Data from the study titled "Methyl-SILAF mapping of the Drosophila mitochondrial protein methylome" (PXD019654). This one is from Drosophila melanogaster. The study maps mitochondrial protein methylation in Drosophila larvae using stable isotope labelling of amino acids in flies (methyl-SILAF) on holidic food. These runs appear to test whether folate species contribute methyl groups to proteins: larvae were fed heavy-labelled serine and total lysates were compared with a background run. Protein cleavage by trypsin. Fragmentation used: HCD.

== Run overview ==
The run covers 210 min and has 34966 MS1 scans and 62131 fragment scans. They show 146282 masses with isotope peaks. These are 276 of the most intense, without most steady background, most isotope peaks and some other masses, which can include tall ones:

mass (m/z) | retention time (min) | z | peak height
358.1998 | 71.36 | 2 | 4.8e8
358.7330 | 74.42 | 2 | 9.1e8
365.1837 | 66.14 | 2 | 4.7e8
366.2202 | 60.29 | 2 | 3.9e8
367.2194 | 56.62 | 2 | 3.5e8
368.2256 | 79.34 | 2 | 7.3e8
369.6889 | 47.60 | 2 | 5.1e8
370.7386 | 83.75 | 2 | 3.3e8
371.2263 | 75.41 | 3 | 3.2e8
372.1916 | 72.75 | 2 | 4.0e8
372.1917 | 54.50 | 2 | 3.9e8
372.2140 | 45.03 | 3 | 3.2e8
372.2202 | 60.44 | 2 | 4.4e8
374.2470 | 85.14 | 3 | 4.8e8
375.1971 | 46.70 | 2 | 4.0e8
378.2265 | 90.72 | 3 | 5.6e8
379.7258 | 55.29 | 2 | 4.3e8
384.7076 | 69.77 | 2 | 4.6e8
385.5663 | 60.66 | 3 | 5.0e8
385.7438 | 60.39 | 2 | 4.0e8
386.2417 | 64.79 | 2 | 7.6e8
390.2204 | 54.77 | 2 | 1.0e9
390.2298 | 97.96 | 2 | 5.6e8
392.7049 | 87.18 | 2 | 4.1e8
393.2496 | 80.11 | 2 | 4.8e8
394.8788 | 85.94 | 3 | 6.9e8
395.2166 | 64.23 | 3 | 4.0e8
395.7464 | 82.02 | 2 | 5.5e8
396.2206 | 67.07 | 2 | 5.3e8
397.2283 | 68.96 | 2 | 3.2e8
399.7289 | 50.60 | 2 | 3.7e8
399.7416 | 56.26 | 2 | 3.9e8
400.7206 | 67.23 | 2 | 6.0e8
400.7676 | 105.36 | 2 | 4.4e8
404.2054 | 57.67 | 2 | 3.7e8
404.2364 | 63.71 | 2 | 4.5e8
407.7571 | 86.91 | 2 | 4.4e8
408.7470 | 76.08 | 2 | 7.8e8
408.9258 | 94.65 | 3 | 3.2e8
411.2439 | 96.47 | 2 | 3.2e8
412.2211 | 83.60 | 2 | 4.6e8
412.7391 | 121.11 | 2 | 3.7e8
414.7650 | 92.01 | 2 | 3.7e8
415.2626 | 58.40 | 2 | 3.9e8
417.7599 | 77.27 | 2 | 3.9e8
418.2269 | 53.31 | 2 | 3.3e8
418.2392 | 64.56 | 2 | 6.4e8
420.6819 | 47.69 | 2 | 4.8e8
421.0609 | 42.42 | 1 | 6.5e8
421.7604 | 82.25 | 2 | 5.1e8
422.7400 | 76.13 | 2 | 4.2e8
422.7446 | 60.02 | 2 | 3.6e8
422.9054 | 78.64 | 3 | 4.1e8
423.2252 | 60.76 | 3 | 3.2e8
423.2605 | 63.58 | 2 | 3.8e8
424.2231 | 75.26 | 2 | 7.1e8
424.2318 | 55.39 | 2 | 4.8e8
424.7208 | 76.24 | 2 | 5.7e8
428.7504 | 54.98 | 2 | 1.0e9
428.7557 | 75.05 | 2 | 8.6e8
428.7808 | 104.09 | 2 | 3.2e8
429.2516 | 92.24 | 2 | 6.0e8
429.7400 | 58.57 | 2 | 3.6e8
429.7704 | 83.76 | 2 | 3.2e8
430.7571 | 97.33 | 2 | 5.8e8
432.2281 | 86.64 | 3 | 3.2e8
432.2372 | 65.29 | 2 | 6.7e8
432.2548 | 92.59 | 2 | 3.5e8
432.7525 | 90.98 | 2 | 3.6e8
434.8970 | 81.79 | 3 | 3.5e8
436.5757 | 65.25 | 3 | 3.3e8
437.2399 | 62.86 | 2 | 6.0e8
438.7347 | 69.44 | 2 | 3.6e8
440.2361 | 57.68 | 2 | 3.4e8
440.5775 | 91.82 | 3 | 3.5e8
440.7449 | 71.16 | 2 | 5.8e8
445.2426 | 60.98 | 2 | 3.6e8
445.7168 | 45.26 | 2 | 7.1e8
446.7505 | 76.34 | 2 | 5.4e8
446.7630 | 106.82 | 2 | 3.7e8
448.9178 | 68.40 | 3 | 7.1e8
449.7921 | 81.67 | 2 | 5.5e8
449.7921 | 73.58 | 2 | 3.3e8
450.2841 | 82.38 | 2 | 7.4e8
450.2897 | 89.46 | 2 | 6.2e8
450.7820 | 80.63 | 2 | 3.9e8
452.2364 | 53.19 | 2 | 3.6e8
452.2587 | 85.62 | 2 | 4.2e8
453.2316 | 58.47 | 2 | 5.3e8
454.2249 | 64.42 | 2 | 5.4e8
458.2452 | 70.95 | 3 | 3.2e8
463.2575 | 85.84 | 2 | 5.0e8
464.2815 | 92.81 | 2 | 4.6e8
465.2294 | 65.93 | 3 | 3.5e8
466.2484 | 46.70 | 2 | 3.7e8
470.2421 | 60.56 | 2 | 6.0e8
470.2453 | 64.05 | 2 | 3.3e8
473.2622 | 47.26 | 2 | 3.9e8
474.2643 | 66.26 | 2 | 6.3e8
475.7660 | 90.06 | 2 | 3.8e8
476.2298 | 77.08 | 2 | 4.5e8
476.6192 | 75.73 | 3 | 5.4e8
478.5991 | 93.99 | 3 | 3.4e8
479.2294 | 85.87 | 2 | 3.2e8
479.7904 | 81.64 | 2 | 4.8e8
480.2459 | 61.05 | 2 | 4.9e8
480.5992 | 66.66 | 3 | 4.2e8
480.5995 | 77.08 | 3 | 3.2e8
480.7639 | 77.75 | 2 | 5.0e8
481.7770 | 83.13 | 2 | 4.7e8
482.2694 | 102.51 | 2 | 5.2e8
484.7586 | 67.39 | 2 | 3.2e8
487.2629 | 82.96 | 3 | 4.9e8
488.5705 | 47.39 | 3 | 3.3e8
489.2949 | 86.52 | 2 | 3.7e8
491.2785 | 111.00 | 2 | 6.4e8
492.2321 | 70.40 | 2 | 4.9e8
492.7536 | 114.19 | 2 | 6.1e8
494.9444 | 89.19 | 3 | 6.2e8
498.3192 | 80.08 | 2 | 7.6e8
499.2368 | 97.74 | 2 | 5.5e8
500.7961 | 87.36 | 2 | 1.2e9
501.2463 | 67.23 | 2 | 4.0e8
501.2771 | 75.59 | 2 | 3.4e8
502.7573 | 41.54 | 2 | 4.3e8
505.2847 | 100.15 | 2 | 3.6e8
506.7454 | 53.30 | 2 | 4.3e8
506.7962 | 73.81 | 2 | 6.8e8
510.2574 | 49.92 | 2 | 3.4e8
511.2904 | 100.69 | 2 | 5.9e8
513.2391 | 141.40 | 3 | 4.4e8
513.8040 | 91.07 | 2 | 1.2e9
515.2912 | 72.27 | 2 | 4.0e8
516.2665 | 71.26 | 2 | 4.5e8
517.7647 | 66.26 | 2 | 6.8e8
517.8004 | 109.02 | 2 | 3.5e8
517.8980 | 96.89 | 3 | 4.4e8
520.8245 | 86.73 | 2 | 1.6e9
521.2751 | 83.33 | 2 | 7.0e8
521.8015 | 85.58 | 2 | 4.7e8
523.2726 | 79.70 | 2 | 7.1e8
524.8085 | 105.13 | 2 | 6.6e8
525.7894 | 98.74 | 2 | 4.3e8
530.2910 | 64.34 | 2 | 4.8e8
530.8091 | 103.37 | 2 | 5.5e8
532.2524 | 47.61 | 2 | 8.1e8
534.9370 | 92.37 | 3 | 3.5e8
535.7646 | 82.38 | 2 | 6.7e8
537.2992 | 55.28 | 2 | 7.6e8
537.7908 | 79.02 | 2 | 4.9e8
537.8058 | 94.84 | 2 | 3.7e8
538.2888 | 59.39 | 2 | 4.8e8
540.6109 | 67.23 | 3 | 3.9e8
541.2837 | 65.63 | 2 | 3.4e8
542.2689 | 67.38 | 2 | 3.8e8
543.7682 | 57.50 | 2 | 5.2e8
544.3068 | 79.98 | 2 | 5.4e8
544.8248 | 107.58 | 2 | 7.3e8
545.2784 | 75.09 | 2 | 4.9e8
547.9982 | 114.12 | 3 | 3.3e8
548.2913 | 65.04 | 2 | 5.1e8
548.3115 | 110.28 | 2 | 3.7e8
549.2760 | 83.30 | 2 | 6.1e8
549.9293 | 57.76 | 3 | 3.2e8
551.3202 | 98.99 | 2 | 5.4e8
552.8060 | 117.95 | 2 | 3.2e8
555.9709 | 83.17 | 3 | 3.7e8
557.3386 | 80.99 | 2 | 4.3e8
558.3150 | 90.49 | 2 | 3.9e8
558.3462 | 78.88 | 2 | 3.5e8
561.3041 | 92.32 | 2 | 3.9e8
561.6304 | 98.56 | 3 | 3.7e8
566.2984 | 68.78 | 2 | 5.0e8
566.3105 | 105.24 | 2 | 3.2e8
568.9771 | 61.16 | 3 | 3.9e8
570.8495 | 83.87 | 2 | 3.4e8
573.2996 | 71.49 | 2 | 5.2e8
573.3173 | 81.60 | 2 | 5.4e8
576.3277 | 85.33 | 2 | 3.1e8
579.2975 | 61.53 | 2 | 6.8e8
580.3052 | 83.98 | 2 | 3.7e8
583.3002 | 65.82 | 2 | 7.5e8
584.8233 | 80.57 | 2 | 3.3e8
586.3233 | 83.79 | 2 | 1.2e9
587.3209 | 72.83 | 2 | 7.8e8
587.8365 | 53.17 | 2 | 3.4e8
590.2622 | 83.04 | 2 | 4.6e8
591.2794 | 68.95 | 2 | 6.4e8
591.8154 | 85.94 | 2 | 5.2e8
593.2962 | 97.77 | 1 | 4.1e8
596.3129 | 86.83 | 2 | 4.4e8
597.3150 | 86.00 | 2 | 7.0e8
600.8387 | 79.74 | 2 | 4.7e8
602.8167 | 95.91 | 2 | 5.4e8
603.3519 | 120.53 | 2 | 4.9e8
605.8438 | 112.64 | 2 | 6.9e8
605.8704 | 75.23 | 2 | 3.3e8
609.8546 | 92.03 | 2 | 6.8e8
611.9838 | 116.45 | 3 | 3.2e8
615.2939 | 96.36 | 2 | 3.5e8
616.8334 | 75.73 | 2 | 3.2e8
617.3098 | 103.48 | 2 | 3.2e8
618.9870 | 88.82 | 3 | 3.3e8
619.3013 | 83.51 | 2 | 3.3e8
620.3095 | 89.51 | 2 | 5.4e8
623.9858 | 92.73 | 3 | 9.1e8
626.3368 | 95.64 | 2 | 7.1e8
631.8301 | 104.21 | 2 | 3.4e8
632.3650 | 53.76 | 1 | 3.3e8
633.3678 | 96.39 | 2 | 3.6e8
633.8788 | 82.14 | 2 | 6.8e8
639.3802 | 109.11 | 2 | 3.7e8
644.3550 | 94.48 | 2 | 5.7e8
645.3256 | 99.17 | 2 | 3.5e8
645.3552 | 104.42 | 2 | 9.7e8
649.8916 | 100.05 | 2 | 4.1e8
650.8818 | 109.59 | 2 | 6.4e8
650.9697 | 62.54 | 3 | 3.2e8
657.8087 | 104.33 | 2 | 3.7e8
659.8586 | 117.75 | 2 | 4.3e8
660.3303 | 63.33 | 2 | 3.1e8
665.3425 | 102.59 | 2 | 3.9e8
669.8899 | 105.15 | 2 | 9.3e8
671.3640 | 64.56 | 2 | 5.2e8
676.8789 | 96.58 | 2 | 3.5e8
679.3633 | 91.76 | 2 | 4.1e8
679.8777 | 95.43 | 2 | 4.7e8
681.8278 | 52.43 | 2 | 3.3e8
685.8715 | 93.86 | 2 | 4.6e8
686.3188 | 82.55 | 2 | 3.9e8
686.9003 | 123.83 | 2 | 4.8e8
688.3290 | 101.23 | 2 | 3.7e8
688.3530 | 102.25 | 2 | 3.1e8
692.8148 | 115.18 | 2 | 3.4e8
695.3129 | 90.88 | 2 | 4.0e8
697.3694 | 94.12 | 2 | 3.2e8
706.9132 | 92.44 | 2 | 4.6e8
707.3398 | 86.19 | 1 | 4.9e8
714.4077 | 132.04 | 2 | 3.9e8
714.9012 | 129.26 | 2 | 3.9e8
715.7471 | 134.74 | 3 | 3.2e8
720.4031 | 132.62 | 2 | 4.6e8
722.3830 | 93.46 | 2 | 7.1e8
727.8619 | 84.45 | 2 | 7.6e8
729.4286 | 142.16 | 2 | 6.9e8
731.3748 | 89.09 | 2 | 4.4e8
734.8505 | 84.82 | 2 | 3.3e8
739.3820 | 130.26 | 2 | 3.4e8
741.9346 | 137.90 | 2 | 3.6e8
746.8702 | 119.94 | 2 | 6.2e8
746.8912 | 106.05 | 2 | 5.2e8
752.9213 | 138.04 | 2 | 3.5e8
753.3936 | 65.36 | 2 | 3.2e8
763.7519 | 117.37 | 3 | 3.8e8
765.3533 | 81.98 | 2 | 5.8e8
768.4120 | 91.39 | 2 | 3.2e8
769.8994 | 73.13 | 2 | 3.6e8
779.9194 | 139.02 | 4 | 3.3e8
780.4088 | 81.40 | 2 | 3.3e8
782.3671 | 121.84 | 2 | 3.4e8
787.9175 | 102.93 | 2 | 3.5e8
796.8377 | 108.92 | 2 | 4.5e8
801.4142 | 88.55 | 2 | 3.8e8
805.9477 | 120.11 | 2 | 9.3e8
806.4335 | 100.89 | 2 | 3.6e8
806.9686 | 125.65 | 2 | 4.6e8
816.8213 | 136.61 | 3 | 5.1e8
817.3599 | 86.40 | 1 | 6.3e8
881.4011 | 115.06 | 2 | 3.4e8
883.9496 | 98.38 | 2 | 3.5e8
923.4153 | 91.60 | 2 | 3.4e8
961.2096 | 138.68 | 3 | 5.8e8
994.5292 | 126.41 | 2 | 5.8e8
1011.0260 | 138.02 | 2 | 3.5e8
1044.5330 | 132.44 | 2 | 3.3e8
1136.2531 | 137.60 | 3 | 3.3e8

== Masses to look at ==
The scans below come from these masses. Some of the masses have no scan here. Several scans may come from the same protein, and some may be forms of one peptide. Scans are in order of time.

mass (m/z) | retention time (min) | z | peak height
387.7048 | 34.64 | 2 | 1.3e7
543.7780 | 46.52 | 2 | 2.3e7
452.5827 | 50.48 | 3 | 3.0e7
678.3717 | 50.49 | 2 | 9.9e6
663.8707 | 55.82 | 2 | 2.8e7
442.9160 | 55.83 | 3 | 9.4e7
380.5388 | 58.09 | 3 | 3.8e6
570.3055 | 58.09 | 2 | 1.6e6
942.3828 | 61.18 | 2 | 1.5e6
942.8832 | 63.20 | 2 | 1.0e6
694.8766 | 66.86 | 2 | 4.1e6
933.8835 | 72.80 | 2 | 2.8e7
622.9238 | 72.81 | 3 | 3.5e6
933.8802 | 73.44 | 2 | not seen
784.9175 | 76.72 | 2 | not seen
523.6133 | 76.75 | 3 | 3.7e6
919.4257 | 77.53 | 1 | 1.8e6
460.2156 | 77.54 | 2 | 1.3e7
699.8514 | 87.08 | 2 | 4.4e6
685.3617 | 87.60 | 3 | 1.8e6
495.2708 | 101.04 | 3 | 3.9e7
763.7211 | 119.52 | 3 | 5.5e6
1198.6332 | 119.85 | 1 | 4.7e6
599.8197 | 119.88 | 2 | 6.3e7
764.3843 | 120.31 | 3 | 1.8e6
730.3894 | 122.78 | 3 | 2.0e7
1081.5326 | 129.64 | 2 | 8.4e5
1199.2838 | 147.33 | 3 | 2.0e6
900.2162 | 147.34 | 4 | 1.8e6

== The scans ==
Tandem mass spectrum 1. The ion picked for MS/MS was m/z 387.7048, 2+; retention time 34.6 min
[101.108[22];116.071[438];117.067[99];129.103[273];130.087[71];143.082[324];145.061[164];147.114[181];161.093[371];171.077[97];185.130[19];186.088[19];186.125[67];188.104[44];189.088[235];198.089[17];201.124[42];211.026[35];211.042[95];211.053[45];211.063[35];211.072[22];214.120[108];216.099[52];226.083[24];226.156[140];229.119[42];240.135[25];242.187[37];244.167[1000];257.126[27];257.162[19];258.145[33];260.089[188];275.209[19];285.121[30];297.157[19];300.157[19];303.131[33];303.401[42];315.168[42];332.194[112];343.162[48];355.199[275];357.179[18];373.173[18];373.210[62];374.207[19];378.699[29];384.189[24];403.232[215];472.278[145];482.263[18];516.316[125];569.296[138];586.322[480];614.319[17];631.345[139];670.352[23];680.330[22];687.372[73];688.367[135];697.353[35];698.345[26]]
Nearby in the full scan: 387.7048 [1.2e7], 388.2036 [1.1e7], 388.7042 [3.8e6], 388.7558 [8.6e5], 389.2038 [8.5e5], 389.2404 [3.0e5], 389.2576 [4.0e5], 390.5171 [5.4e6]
Candidate: STNVEPK [secure, 99%]
Labelled peaks: immonium K at 101.108, y1-H2O at 129.103, y1-NH3 at 130.087, y1 at 147.114, a2 at 161.093, b2-H2O at 171.077, int NV-CO at 186.125, int TN-CO at 188.104, b2 at 189.088, int TN-H2O at 198.089, int VE-CO at 201.124, int NV at 214.120, int TN at 216.099, y2-H2O at 226.156, int VE at 229.119, y2 at 244.167, b3-H2O at 285.121, int TNV-H2O at 297.157, b3 at 303.131, int TNV at 315.168, int NVE at 343.162, y3-H2O at 355.199, y3 at 373.210, precursor-H2O^2 at 378.699, b4-H2O at 384.189, y4 at 472.278, y5-NH3 at 569.296, y5 at 586.322, y6 at 687.372

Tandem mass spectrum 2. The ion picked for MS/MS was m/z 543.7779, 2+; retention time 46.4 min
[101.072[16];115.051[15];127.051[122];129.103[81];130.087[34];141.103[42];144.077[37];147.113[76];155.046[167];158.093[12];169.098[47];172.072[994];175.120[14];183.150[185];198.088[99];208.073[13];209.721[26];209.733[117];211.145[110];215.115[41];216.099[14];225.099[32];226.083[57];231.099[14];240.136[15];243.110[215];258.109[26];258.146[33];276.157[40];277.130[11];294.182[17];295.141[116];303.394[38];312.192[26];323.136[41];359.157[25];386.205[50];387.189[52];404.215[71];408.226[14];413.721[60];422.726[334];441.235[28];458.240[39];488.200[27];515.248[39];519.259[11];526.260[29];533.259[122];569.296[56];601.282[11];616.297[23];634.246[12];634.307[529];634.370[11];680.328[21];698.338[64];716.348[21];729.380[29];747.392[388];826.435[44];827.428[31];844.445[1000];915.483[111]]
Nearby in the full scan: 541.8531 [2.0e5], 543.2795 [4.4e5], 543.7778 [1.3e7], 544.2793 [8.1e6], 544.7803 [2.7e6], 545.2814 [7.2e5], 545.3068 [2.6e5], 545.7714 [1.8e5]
Candidate: GNAPLTEQEK [secure, 99%]
Labelled peaks: immonium Q at 101.072, y1-H2O at 129.103, y1-NH3 at 130.087, int AP-CO at 141.103, a2 at 144.077, y1 at 147.113, b2-NH3 at 155.046, int AP at 169.098, b2 at 172.072, int PL-CO at 183.150, int PL at 211.145, a3 at 215.115, b3-H2O at 225.099, b3-NH3 at 226.083, int TE at 231.099, b3 at 243.110, int EQ at 258.109, y2-H2O at 258.146, y2 at 276.157, int PLT-H2O at 294.182, int PLT at 312.192, b4-NH3 at 323.136, int TEQ at 359.157, y3-H2O at 386.205, y3-NH3 at 387.189, y3 at 404.215, y7-H2O^2 at 413.721, y7^2 at 422.726, int PLTE at 441.235, y8^2 at 458.240, int TEQE at 488.200, y4-H2O at 515.248, y4 at 533.259, int PLTEQ at 569.296, y5-H2O at 616.297, y5 at 634.307, int PLTEQE at 698.338, y6-H2O at 729.380, y6 at 747.392, y7-H2O at 826.435, y7 at 844.445, y8 at 915.483

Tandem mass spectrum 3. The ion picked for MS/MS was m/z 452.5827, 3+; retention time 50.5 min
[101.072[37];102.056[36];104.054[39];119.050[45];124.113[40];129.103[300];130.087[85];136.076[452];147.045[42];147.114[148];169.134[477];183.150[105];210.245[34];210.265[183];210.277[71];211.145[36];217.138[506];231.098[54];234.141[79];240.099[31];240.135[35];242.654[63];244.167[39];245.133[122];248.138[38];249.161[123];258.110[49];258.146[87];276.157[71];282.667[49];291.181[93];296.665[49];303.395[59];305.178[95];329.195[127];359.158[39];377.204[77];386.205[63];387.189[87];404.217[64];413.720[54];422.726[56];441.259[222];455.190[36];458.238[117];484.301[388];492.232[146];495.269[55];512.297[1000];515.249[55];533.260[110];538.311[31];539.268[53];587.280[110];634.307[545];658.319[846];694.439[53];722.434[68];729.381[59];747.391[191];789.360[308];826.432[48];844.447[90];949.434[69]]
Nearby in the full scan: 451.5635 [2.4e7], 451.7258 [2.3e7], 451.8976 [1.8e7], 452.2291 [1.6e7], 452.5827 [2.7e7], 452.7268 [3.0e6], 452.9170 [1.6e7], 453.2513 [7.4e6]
Compared with scan 2, this peptide measures about 269.19 Da heavier. Recurring here: scan 2's y1, y2, y3, y4, y5, y6, y7 and y7^2. Shifted by that mass: that scan's b2 to 441.259 (b4 here), b3 to 512.297 (b5 here).
Candidate: LRGNAPLTEQEK [secure, 99%]
Labelled peaks: immonium Q at 101.072, immonium E at 102.056, y1-H2O at 129.103, y1-NH3 at 130.087, y1 at 147.114, b5-NH3^2 at 248.138, y2-H2O at 258.146, y2 at 276.157, b6-NH3^2 at 296.665, b6^2 at 305.178, int TEQ at 359.158, y3-H2O at 386.205, y3-NH3 at 387.189, y3 at 404.217, y7-H2O^2 at 413.720, y7^2 at 422.726, b4 at 441.259, a5 at 484.301, b5-NH3 at 495.269, b5 at 512.297, y4-H2O at 515.249, y4 at 533.260, y5 at 634.307, a7 at 694.439, b7 at 722.434, y6-H2O at 729.381, y6 at 747.391, y7-H2O at 826.432, y7 at 844.447

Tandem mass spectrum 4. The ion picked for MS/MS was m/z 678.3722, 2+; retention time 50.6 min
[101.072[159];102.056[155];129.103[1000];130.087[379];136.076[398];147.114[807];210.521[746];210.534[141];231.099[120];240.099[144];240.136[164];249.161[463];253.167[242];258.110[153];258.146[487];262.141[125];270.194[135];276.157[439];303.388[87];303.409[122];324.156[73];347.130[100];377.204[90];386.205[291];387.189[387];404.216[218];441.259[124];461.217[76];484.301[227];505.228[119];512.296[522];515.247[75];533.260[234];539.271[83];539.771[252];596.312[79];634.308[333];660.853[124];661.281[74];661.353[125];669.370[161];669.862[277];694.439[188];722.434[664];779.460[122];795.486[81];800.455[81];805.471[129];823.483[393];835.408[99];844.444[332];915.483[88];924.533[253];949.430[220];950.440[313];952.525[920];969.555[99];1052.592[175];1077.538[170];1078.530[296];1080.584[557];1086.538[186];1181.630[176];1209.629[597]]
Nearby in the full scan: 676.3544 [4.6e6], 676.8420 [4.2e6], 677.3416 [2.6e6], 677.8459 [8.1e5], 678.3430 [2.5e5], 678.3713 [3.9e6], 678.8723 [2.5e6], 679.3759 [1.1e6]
Same neutral mass as scan 3, in a different charge state and at about the same time. The peaks in common include scan 3's b5, b7, y1, y2, y3, y4, y5 and y7.
Candidate: LRGNAPLTEQEK [secure, 99%]
Labelled peaks: immonium Q at 101.072, immonium E at 102.056, y1-H2O at 129.103, y1-NH3 at 130.087, y1 at 147.114, int TE at 231.099, int EQ-H2O at 240.099, b2-NH3 at 253.167, int EQ at 258.110, y2-H2O at 258.146, b2 at 270.194, y2 at 276.157, y3-H2O at 386.205, y3-NH3 at 387.189, y3 at 404.216, b4 at 441.259, a5 at 484.301, b5 at 512.296, y4-H2O at 515.247, y4 at 533.260, b11-H2O^2 at 596.312, y5 at 634.308, precursor-H2O^2 at 669.370, precursor-NH3^2 at 669.862, a7 at 694.439, b7 at 722.434, a8 at 795.486, b8-H2O at 805.471, b8 at 823.483, y7 at 844.444, y8 at 915.483, a9 at 924.533, b9 at 952.525, a10 at 1052.592, b10 at 1080.584, y10 at 1086.538, a11 at 1181.630, b11 at 1209.629

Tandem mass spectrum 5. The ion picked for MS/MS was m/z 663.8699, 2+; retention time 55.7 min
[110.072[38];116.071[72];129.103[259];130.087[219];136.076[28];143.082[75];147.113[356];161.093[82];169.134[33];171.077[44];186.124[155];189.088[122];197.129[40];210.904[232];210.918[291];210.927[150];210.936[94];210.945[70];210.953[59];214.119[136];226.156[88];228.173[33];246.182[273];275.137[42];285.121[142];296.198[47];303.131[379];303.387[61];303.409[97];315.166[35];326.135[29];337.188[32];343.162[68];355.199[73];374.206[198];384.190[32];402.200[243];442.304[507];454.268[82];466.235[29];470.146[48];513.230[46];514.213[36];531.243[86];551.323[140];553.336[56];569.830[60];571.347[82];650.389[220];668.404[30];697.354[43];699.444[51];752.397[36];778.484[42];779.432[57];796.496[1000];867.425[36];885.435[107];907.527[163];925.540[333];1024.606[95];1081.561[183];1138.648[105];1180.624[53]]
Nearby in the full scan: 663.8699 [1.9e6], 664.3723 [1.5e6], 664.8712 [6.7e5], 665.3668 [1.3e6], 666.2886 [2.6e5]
Compared with scan 1, this peptide measures about 552.33 Da heavier. Shared peaks include that scan's b2, b3 and y1. Moved by the same mass: that scan's y2 to 796.496 (y7 here), y3 to 925.540 (y8 here), y4 to 1024.606 (y9 here), y5 to 1138.648 (y10 here).
Candidate: STNVEPKEPVVK [secure, 99%]
Labelled peaks: y1-H2O at 129.103, y1-NH3 at 130.087, y1 at 147.113, a2 at 161.093, int PV-CO at 169.134, b2-H2O at 171.077, int NV-CO at 186.124, b2 at 189.088, int PV at 197.129, int NV at 214.119, int PK at 226.156, y2-H2O at 228.173, y2 at 246.182, a3 at 275.137, b3-H2O at 285.121, int PVV at 296.198, b3 at 303.131, int TNV at 315.166, int EPK-H2O at 337.188, int NVE at 343.162, int EPK at 355.199, a4 at 374.206, b4-H2O at 384.190, b4 at 402.200, y4 at 442.304, y8-H2O^2 at 454.268, b5-H2O at 513.230, b5-NH3 at 514.213, b5 at 531.243, int PKEPV at 551.323, y5-H2O at 553.336, y10^2 at 569.830, y5 at 571.347, int PKEPVV at 650.389, y6 at 699.444, y7-H2O at 778.484, y7 at 796.496, b8-H2O at 867.425, b8 at 885.435, y8-H2O at 907.527, y8 at 925.540, y9 at 1024.606, b10 at 1081.561, y10 at 1138.648, b11 at 1180.624

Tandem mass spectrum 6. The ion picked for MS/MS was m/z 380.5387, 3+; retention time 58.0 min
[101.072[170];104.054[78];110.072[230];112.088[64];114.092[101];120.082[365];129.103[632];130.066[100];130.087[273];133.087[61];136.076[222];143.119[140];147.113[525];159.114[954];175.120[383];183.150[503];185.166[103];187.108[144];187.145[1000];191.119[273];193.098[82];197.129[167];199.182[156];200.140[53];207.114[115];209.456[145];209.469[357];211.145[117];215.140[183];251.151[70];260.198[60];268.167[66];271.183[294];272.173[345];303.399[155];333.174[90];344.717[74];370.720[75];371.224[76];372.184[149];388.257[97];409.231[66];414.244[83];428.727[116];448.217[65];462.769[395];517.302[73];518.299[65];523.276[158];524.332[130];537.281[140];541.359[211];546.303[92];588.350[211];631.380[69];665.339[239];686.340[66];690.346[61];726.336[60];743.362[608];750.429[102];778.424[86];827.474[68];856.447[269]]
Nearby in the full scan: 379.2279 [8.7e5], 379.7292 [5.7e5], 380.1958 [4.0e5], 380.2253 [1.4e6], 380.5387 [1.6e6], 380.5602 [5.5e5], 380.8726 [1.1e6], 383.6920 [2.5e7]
Candidate: SVPLGYNHPR [secure, 99%]
Labelled peaks: immonium H at 110.072, immonium R-NH3 at 112.088, immonium Y at 136.076, a2 at 159.114, y1 at 175.120, b2 at 187.108, int PLG at 268.167, y2 at 272.173, y6^2 at 372.184, y3 at 409.231, y7^2 at 428.727, int LGYN at 448.217, y4 at 523.276, y5 at 686.340, y6-NH3 at 726.336, y6 at 743.362, y7 at 856.447

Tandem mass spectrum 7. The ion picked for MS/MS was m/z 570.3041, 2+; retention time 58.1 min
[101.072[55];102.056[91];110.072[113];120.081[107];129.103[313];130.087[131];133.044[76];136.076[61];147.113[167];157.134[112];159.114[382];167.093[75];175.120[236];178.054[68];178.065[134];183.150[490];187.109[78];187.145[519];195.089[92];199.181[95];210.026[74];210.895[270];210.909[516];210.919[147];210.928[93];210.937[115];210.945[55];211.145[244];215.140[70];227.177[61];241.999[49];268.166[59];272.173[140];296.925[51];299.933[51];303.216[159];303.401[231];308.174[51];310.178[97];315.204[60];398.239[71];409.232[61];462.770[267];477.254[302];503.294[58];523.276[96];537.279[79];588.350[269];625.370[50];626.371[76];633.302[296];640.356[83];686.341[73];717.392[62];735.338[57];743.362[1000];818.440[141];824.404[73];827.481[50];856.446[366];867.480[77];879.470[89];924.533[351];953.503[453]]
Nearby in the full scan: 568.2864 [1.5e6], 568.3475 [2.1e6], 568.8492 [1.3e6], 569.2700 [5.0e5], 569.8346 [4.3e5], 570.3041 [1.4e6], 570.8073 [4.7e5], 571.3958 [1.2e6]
The same neutral mass as scan 6, at another charge and at about the same time. Shared peaks include scan 6's b2, y1, y2, y3, y4, y5, y6 and y7.
Candidate: SVPLGYNHPR [secure, 99%]
Labelled peaks: immonium H at 110.072, immonium Y at 136.076, a2 at 159.114, y1 at 175.120, b2 at 187.109, int PLG at 268.166, y2 at 272.173, y3 at 409.232, y8^2 at 477.254, y4 at 523.276, y5 at 686.341, y6 at 743.362, y7 at 856.446, y8 at 953.503

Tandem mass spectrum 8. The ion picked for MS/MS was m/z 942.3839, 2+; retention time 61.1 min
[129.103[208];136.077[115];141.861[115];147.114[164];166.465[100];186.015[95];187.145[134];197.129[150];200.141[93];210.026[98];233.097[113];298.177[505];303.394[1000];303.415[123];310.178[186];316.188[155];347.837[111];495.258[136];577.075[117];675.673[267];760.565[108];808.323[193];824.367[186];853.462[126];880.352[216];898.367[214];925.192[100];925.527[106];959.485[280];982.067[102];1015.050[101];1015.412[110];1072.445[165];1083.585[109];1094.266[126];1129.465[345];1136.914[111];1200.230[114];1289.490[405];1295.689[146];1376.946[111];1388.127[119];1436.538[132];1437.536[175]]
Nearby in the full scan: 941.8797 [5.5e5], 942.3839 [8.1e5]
Candidate: ITTMM[Oxidation]C[Carbamidomethyl]GSC[Carbamidomethyl]SNENAYK isolated at M+1 [secure, 98%]
Labelled peaks: y1-H2O at 129.103, immonium Y at 136.077, y1 at 147.114, a2 at 187.145, b2-H2O at 197.129, b3-H2O at 298.177, y2 at 310.178, b3 at 316.188, y4 at 495.258, y9 at 1072.445, y10 at 1129.465, y11 at 1289.490, y12 at 1436.538, y12 13C at 1437.536

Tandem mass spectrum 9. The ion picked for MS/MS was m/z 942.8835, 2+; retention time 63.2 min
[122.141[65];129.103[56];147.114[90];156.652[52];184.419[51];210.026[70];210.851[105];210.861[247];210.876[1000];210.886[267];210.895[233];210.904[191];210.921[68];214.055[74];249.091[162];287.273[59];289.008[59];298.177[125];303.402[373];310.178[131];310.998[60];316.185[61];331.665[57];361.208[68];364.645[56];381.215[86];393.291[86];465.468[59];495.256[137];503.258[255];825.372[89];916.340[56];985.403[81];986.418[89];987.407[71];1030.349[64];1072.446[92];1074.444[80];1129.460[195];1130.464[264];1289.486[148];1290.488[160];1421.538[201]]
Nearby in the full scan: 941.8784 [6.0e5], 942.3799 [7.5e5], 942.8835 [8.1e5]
Candidate: ITTMM[Oxidation]C[Carbamidomethyl]GSC[Carbamidomethyl]SNENAYK isolated at M+2 [favoured, 65%]; or ITTM[Oxidation]MC[Carbamidomethyl]GSC[Carbamidomethyl]SNENAYK isolated at M+2 [outside chance, 30%]
Too few site-determining ions to place the modification firmly.
Labelled peaks (top candidate): y1-H2O at 129.103, y1 at 147.114, b3-H2O at 298.177, y2 at 310.178, b3 at 316.185, y3 at 381.215, y4 at 495.256, y7 at 825.372, y8 at 985.403, y9 at 1072.446, y10 at 1129.460, y10 13C at 1130.464, y11 at 1289.486, y11 13C at 1290.488

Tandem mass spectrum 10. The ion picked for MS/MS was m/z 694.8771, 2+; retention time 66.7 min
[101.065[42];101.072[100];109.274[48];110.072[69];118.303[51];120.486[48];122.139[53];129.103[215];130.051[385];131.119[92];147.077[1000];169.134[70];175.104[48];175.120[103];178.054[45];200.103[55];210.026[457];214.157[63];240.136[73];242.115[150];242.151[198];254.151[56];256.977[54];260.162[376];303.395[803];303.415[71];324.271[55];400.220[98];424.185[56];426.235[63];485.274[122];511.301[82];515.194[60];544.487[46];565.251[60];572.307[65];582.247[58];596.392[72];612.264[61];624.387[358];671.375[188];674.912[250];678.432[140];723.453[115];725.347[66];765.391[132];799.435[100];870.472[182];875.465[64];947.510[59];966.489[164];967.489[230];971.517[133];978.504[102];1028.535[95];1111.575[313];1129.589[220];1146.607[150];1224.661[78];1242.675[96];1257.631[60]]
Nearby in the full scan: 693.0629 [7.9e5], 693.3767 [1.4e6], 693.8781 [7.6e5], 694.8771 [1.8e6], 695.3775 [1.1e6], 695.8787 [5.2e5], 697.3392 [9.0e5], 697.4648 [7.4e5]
Candidate: KQLDSVQATGTIQ [secure, 99%]
Labelled peaks: immonium Q at 101.072, y1-NH3 at 130.051, y1 at 147.077, b2-NH3 at 240.136, y2-H2O at 242.151, y2 at 260.162, b7^2 at 400.220, b4 at 485.274, b5 at 572.307, b6 at 671.375, b7 at 799.435, b8 at 870.472, b9 at 971.517, b10 at 1028.535, b11-H2O at 1111.575, b11 at 1129.589, b12-H2O at 1224.661, b12 at 1242.675

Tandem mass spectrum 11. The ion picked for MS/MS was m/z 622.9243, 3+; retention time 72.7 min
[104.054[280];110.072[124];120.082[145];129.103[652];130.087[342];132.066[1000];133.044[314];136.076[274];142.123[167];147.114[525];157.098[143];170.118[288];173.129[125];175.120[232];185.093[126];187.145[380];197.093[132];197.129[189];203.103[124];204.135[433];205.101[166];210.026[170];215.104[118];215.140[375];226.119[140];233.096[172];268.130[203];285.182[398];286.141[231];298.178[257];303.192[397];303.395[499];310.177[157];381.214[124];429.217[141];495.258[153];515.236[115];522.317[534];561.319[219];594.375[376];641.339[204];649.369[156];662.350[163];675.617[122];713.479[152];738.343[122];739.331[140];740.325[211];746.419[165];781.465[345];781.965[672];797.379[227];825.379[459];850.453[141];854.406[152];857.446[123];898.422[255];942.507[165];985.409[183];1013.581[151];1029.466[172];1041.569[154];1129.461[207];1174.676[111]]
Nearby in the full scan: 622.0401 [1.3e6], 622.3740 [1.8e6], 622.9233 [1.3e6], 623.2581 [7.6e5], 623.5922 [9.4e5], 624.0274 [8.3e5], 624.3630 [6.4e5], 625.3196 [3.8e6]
Candidate: ITTMMC[Carbamidomethyl]GSC[Carbamidomethyl]SNENAYK [secure, 99%]
Labelled peaks: immonium M at 104.054, y1-H2O at 129.103, y1-NH3 at 130.087, immonium C(cam) at 133.044, immonium Y at 136.076, y1 at 147.114, a2 at 187.145, b2-H2O at 197.129, b2 at 215.140, b3-H2O at 298.178, y2 at 310.177, y3 at 381.214, b4-H2O at 429.217, y4 at 495.258, y6 at 738.343, y7 at 825.379, y8 at 985.409, y10 at 1129.461

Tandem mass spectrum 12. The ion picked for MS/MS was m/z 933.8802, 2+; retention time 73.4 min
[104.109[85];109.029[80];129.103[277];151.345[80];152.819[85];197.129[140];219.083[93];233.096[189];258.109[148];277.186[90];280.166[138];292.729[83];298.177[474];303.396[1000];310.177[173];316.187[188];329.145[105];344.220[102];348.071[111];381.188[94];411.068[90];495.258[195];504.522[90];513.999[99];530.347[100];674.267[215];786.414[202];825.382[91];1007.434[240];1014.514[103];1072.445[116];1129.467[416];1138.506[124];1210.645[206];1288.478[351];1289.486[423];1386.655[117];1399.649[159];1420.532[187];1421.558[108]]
The same neutral mass as scan 11, at another charge. Shared peaks include scan 11's y2, y4, y7 and y10.
Candidate: ITTMMC[Carbamidomethyl]GSC[Carbamidomethyl]SNENAYK [secure, 99%]
Labelled peaks: y1-H2O at 129.103, b2-H2O at 197.129, b3-H2O at 298.177, y2 at 310.177, b3 at 316.187, y4 at 495.258, y7 at 825.382, y9 at 1072.445, y10 at 1129.467, y11 at 1289.486, y12 at 1420.532

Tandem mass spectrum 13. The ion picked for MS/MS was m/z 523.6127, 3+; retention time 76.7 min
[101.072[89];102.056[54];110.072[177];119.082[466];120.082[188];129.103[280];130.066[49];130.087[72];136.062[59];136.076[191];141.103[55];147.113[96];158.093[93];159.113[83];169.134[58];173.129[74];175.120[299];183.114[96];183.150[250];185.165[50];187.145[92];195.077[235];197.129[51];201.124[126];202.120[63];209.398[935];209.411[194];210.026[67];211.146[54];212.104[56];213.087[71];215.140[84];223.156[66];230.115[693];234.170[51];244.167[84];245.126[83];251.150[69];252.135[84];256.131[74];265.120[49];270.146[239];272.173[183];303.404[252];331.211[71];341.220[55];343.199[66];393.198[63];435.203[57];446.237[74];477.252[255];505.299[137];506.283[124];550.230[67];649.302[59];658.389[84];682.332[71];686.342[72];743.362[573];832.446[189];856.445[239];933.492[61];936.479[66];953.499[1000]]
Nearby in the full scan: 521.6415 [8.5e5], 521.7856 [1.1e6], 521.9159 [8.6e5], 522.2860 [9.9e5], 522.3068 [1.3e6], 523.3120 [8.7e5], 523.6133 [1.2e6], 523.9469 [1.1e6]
Compared with scan 6, this peptide measures about 429.22 Da heavier. Shared peaks include scan 6's y1, y2, y5, y6 and y7.
Candidate: TQISSVPLGYNHPR [secure, 99%]
Labelled peaks: immonium Q at 101.072, immonium H at 110.072, immonium Y at 136.076, y1-NH3 at 158.093, int VP-CO at 169.134, int IS-CO at 173.129, y1 at 175.120, int IS-H2O at 183.114, int PL-CO at 183.150, int VP at 197.129, int IS at 201.124, a2 at 202.120, int PL at 211.146, b2-H2O at 212.104, b2-NH3 at 213.087, b2 at 230.115, y2 at 272.173, b3 at 343.199, y8^2 at 477.252, int PLGYNH at 682.332, y5 at 686.342, y6 at 743.362, y7 at 856.445, y8-NH3 at 936.479, y8 at 953.499

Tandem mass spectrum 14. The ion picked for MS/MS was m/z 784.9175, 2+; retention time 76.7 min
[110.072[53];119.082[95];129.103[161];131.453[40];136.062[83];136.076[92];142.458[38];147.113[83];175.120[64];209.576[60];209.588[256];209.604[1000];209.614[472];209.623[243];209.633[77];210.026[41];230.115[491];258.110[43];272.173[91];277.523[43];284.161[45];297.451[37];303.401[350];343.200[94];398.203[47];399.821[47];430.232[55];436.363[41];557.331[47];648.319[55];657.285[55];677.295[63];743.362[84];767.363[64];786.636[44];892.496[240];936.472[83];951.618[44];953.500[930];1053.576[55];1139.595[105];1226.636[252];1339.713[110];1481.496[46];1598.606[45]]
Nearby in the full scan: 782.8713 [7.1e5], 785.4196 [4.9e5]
Same neutral mass as scan 13, in a different charge state and at about the same time. The peaks in common include scan 13's b2, b3, y1, y2, y6 and y8.
Candidate: TQISSVPLGYNHPR [secure, 99%]
Labelled peaks: immonium H at 110.072, immonium Y at 136.076, y1 at 175.120, b2 at 230.115, y2 at 272.173, int SVP at 284.161, b3 at 343.200, b4 at 430.232, y6 at 743.362, y8-NH3 at 936.472, y8 at 953.500, y10 at 1139.595, y11 at 1226.636, y12 at 1339.713

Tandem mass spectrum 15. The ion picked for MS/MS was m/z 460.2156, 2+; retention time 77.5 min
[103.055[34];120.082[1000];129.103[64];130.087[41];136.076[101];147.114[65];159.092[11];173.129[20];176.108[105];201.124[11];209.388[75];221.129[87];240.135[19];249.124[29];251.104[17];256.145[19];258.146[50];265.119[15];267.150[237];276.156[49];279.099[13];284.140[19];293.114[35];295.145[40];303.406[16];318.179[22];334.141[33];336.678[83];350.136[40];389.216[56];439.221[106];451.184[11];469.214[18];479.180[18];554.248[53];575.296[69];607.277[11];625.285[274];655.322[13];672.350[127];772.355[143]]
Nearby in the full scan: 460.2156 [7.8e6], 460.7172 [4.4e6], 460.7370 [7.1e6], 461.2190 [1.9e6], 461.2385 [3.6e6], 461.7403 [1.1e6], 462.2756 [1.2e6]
Candidate: FFADYEK [secure, 99%]
Labelled peaks: immonium F at 120.082, y1-H2O at 129.103, y1-NH3 at 130.087, immonium Y at 136.076, y1 at 147.114, int DY-CO at 251.104, y2-H2O at 258.146, int YE-CO at 265.119, a2 at 267.150, y2 at 276.156, int DY at 279.099, int YE at 293.114, b2 at 295.145, int FAD at 334.141, int ADY at 350.136, y3 at 439.221, int ADYE at 479.180, y4 at 554.248, y5-H2O at 607.277, y5 at 625.285, y6 at 772.355

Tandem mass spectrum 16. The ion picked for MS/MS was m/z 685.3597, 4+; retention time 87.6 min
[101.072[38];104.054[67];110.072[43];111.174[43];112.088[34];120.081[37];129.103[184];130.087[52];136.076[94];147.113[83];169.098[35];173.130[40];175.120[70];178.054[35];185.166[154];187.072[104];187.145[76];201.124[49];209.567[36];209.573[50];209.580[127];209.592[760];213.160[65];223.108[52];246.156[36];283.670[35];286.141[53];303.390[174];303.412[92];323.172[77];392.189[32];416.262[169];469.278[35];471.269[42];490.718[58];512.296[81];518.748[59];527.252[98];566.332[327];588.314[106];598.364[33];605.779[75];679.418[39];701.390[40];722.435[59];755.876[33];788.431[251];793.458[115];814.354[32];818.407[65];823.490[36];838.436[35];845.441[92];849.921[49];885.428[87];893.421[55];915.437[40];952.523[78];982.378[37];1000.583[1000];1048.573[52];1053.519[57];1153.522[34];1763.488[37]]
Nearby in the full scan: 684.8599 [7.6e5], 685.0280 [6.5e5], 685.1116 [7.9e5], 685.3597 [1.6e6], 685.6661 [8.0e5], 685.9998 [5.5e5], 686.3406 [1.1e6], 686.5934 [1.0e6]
Candidate: LRGNAPLTEQEKNSC[Carbamidomethyl]MINIPPGAPK isolated at M+3 [probable, 90%]
Labelled peaks: immonium Q at 101.072, immonium M at 104.054, immonium R-NH3 at 112.088, y1-H2O at 129.103, y1-NH3 at 130.087, y1 at 147.113, y6^2 at 283.670, y5 at 469.278, b5 at 512.296, y6 at 566.332, y7 at 679.418, b7 at 722.435, y8 at 793.458, b8 at 823.490, b15^2 at 849.921, b16^2 at 915.437, b9 at 952.523

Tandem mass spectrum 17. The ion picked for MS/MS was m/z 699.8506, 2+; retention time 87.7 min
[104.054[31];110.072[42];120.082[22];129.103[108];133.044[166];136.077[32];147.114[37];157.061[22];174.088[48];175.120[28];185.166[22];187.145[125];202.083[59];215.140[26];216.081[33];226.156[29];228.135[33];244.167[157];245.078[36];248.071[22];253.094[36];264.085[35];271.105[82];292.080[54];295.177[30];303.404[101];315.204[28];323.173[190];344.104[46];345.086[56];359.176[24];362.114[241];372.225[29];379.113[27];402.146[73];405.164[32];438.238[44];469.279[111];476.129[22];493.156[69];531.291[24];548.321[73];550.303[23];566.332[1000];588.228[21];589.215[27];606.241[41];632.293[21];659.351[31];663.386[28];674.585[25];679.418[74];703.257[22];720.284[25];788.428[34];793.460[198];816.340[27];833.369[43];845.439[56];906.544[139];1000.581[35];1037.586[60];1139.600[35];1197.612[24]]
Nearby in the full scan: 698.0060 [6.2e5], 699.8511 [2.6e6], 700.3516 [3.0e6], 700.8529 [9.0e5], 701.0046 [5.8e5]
Candidate: NSC[Carbamidomethyl]MINIPPGAPK [secure, 99%]
Labelled peaks: immonium M at 104.054, y1-H2O at 129.103, immonium C(cam) at 133.044, y1 at 147.114, a2 at 174.088, b2 at 202.083, y2-H2O at 226.156, int IN at 228.135, y2 at 244.167, int SC[Carbamidomethyl] at 248.071, int C[Carbamidomethyl]M-CO at 264.085, int C[Carbamidomethyl]M at 292.080, y3 at 315.204, int PPGA at 323.173, b3-H2O at 344.104, b3-NH3 at 345.086, int MIN at 359.176, b3 at 362.114, y4 at 372.225, int SC[Carbamidomethyl]M at 379.113, int C[Carbamidomethyl]MI at 405.164, y5 at 469.279, b4-NH3 at 476.129, b4 at 493.156, y6 at 566.332, b5-H2O at 588.228, b5-NH3 at 589.215, b5 at 606.241, y7 at 679.418, b6-NH3 at 703.257, b6 at 720.284, y8 at 793.460, b7-NH3 at 816.340, b7 at 833.369, y9 at 906.544, y10 at 1037.586, y11 at 1197.612

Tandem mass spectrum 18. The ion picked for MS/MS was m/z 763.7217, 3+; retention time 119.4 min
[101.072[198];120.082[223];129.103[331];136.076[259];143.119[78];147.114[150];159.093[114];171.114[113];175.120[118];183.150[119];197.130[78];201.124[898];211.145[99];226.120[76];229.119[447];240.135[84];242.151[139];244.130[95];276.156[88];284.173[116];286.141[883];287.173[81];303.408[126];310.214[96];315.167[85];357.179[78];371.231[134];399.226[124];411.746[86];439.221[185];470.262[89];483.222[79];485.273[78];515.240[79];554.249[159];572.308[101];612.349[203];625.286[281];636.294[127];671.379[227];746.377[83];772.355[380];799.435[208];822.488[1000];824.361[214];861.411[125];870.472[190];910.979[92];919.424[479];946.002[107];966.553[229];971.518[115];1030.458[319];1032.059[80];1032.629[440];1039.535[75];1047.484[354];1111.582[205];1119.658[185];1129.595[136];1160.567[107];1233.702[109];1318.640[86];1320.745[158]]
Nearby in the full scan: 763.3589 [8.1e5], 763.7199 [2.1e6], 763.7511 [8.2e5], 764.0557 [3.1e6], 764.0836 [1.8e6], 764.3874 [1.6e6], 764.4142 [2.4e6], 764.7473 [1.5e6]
Relative to scan 10, this peptide measures about 900.40 Da heavier. Recurring here: scan 10's b4, b5, b6, b7, b8, b9 and b11. Shifted by that mass: that scan's y1 to 1047.484 (y8 here), y2 to 1160.567 (y9 here).
Candidate: KQLDSVQATGTIQFFADYEK [secure, 99%]
Labelled peaks: immonium Q at 101.072, immonium F at 120.082, y1-H2O at 129.103, immonium Y at 136.076, y1 at 147.114, b2-NH3 at 240.135, y2 at 276.156, int SVQ at 315.167, int QLD at 357.179, y3 at 439.221, b4 at 485.273, y8-H2O^2 at 515.240, y4 at 554.249, b5 at 572.308, y5 at 625.286, b6 at 671.379, y6 at 772.355, b7 at 799.435, b8 at 870.472, y7 at 919.424, b9 at 971.518, y8-NH3 at 1030.458, y8 at 1047.484, b11-H2O at 1111.582, b11 at 1129.595, y9 at 1160.567, y11 at 1318.640
Apparently also in the isolation window: DLGLASGVANASNSPIPLGSLAHK, 3+, precursor 763.75. Ions: b2 at 229.119, y2 at 284.173, b3 at 286.141, b4 at 399.226, b5 at 470.262, y6 at 612.349, y8 at 822.488, y10 at 1032.629, y11 at 1119.658, y12 at 1233.702

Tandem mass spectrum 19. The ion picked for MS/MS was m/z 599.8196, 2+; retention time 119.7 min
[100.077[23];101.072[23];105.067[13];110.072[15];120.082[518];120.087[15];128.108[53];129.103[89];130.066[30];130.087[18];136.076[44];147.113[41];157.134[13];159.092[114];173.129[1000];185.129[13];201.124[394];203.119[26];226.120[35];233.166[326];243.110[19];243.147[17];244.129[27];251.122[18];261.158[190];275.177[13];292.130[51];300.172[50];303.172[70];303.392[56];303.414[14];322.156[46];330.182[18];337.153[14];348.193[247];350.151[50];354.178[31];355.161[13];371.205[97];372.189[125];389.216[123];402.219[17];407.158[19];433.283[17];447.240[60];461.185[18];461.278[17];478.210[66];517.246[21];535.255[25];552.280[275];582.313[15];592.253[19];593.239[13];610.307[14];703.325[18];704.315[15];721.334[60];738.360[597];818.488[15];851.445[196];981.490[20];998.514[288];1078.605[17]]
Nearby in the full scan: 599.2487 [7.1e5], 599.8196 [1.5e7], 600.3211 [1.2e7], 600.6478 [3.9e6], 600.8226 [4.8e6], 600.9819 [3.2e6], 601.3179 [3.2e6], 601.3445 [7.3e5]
Candidate: SIFIWYQNK [secure, 99%]
Labelled peaks: immonium Q at 101.072, immonium F at 120.082, y1-H2O at 129.103, y1-NH3 at 130.087, immonium Y at 136.076, y1 at 147.113, immonium W at 159.092, a2 at 173.129, b2 at 201.124, int QN at 243.110, y2-H2O at 243.147, y2-NH3 at 244.129, y2 at 261.158, int YQ at 292.130, int IW at 300.172, int WY-CO at 322.156, b3-H2O at 330.182, b3 at 348.193, int WY at 350.151, y3-H2O at 371.205, y3-NH3 at 372.189, y3 at 389.216, a4 at 433.283, int FIW at 447.240, b4 at 461.278, int WYQ at 478.210, y4-NH3 at 535.255, y4 at 552.280, int WYQN at 592.253, int FIWY at 610.307, y5-NH3 at 721.334, y5 at 738.360, y6 at 851.445, y7-NH3 at 981.490, y7 at 998.514

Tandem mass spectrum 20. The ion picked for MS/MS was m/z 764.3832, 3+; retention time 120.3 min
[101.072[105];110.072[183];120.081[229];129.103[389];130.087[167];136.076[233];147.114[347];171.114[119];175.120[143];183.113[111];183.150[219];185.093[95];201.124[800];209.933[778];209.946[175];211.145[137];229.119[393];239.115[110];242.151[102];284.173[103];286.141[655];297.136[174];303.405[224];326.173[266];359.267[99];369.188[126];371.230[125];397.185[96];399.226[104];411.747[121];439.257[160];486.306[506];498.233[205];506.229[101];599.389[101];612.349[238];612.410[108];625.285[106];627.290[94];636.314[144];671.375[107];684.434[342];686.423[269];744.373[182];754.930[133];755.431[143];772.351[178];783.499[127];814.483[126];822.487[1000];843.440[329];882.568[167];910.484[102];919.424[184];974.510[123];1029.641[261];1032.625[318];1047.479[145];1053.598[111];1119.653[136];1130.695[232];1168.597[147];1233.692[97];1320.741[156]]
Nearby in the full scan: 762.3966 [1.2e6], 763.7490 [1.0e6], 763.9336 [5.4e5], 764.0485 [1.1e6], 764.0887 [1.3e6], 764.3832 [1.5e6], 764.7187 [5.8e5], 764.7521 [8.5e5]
Candidate: KQLDSVQ[Deamidated]ATGTIQFFADYEK isolated at M+1 [uncertain, 60%]; or KQ[Deamidated]LDSVQATGTIQFFADYEK isolated at M+1 [outside chance, 15%]; or KQLDSVQATGTIQFFADYEK isolated at M+2 [outside chance, 5%]
The 1 Da shift has two readings: isotope or deamidation.
Labelled peaks (top candidate): immonium Q at 101.072, immonium F at 120.081, y1-H2O at 129.103, y1-NH3 at 130.087, immonium Y at 136.076, y1 at 147.114, y5 at 625.285, b6 at 671.375, y6 at 772.351, y7 at 919.424, y8 at 1047.479

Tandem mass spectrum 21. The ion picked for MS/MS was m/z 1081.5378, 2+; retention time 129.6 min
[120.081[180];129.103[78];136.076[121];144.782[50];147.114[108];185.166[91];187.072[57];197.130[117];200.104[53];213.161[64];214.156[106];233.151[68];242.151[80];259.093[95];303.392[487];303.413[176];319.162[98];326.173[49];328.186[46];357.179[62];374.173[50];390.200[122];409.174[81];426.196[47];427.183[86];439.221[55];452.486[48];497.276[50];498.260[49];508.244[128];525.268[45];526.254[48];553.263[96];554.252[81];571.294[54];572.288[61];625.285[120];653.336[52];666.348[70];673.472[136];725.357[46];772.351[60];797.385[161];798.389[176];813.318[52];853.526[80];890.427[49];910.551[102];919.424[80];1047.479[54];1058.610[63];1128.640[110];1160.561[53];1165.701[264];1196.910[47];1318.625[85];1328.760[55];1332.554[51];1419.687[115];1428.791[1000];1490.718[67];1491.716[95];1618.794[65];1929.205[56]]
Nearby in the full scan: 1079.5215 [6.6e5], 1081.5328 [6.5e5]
Candidate: QLDSVQATGTIQFFADYEK isolated at M+1 [secure, 99%]
Labelled peaks: immonium F at 120.081, y1-H2O at 129.103, immonium Y at 136.076, y1 at 147.114, a2 at 214.156, b2 at 242.151, b3 at 357.179, b4-H2O at 426.196, b4-NH3 at 427.183, y3 at 439.221, b5-H2O at 525.268, b5-NH3 at 526.254, y4 at 554.252, y5 at 625.285, b6-H2O at 653.336, b7-NH3 at 725.357, y6 at 772.351, y7 at 919.424, y8 at 1047.479, y9 at 1160.561, y11 at 1318.625, y12 at 1419.687, y13 at 1490.718, y13 13C at 1491.716, y14 at 1618.794

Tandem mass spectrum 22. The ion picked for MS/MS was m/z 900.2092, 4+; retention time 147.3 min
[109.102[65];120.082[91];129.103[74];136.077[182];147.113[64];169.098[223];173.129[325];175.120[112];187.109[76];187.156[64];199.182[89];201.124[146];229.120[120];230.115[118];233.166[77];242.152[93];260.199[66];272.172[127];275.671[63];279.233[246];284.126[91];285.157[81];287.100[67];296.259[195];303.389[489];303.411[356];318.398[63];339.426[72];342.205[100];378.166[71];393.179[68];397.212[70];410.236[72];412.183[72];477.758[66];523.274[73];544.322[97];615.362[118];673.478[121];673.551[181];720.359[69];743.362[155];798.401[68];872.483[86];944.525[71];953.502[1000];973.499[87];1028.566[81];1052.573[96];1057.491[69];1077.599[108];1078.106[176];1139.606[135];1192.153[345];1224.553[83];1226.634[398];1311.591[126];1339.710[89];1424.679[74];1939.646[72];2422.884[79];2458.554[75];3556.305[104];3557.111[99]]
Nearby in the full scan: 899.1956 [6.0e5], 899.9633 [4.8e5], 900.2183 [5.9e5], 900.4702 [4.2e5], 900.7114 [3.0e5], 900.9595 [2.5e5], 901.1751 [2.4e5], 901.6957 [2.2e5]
Candidate: SIGNYIYDVDGNILLDVYTQISSVPLGYNHPR isolated at M+2 [favoured, 80%]
Labelled peaks: immonium Y at 136.077, a2 at 173.129, y1 at 175.120, b2 at 201.124, y2 at 272.172, int IGN at 285.157, int DGN at 287.100, int LLD at 342.205, int YDV at 378.166, int YTQ at 393.179, y4 at 523.274, y6 at 743.362, y8 at 953.502, y17^2 at 973.499, y9 at 1052.573, y10 at 1139.606, y11 at 1226.634, b12 at 1311.591, y12 at 1339.710, b13 at 1424.679

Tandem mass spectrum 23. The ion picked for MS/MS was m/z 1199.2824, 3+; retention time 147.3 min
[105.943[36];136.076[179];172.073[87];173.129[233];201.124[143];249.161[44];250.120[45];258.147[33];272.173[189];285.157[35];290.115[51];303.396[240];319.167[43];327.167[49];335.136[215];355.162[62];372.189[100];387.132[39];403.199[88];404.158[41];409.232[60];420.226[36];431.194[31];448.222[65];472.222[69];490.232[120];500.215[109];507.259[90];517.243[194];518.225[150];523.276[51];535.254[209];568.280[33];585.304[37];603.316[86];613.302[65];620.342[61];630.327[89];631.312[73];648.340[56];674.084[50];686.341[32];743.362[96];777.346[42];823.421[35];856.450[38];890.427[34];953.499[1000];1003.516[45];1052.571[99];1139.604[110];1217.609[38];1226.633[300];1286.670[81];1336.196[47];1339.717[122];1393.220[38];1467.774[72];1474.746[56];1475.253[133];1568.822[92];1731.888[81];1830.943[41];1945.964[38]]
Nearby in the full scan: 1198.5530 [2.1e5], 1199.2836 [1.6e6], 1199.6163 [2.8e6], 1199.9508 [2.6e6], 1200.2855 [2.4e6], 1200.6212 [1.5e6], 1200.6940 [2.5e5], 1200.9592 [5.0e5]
Compared with scan 14, this peptide measures about 2027.00 Da heavier. Recurring here: that scan's y2, y6, y8, y10, y11 and y12.
Candidate: SIGNYIYDVDGNILLDVYTQISSVPLGYNHPR [secure, 99%]
Labelled peaks: immonium Y at 136.076, int GN at 172.073, a2 at 173.129, b2 at 201.124, b3 at 258.147, y2 at 272.173, int IGN at 285.157, int GNY at 335.136, b4-NH3 at 355.162, b4 at 372.189, y3 at 409.232, int IGNY at 448.222, a5 at 507.259, b5-H2O at 517.243, b5-NH3 at 518.225, y4 at 523.276, b5 at 535.254, a6 at 620.342, b6-H2O at 630.327, b6-NH3 at 631.312, b6 at 648.340, y5 at 686.341, y6 at 743.362, y7 at 856.450, y8 at 953.499, y9 at 1052.571, y10 at 1139.604, y11 at 1226.633, y12 at 1339.717, y25^2 at 1393.220, y13 at 1467.774, y26^2 at 1474.746, y26^2 13C at 1475.253, y14 at 1568.822, y15 at 1731.888, y16 at 1830.943, y17 at 1945.964

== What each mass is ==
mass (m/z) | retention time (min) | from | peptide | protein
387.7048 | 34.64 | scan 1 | STNVEPK | Gabat
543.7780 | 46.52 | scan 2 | GNAPLTEQEK | Gabat
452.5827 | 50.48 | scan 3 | LRGNAPLTEQEK | Gabat
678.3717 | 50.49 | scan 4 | LRGNAPLTEQEK | Gabat
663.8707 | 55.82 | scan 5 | STNVEPKEPVVK | Gabat
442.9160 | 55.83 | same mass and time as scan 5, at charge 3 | STNVEPKEPVVK | Gabat
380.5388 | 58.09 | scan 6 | SVPLGYNHPR | Gabat
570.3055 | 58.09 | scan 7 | SVPLGYNHPR | Gabat
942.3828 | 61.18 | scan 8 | ITTMM[Oxidation]C[Carbamidomethyl]GSC[Carbamidomethyl]SNENAYK isolated at M+1 | Gabat
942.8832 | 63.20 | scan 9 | ITTMM[Oxidation]C[Carbamidomethyl]GSC[Carbamidomethyl]SNENAYK isolated at M+2 (site uncertain) | Gabat
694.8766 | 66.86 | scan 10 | KQLDSVQATGTIQ | Gabat
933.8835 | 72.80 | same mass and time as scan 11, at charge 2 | ITTMMC[Carbamidomethyl]GSC[Carbamidomethyl]SNENAYK | Gabat
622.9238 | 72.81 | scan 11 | ITTMMC[Carbamidomethyl]GSC[Carbamidomethyl]SNENAYK | Gabat
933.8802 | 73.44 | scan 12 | ITTMMC[Carbamidomethyl]GSC[Carbamidomethyl]SNENAYK | Gabat
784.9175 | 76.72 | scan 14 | TQISSVPLGYNHPR | Gabat
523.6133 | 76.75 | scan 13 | TQISSVPLGYNHPR | Gabat
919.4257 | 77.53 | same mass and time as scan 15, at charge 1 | FFADYEK | Gabat
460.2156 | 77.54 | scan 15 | FFADYEK | Gabat
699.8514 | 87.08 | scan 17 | NSC[Carbamidomethyl]MINIPPGAPK | Gabat
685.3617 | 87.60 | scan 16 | LRGNAPLTEQEKNSC[Carbamidomethyl]MINIPPGAPK isolated at M+3 | Gabat
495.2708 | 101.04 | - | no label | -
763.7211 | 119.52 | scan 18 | KQLDSVQATGTIQFFADYEK | Gabat
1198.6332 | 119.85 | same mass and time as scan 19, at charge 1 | SIFIWYQNK | Gabat
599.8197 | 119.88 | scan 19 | SIFIWYQNK | Gabat
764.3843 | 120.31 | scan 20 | KQLDSVQ[Deamidated]ATGTIQFFADYEK isolated at M+1 (uncertain) | Gabat, if the peptide is right
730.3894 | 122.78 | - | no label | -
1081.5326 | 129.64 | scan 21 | QLDSVQATGTIQFFADYEK isolated at M+1 | Gabat
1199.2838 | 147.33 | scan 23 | SIGNYIYDVDGNILLDVYTQISSVPLGYNHPR | Gabat
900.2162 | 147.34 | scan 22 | SIGNYIYDVDGNILLDVYTQISSVPLGYNHPR isolated at M+2 (uncertain) | Gabat, if the peptide is right

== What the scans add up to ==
- Scans 1, 2, 3, 4, 5, 6, 7, 8, 9, 10, 11, 12, 13, 14, 15, 16, 17, 18, 19, 21 and 23: 15 peptides of (S)-3-amino-2-methylpropionate transaminase (Gabat, Q8MYV0). These scans cover residues 23-34, 48-99 and 146-195 of its 486 residues. Scans 20 and 22 may belong here too.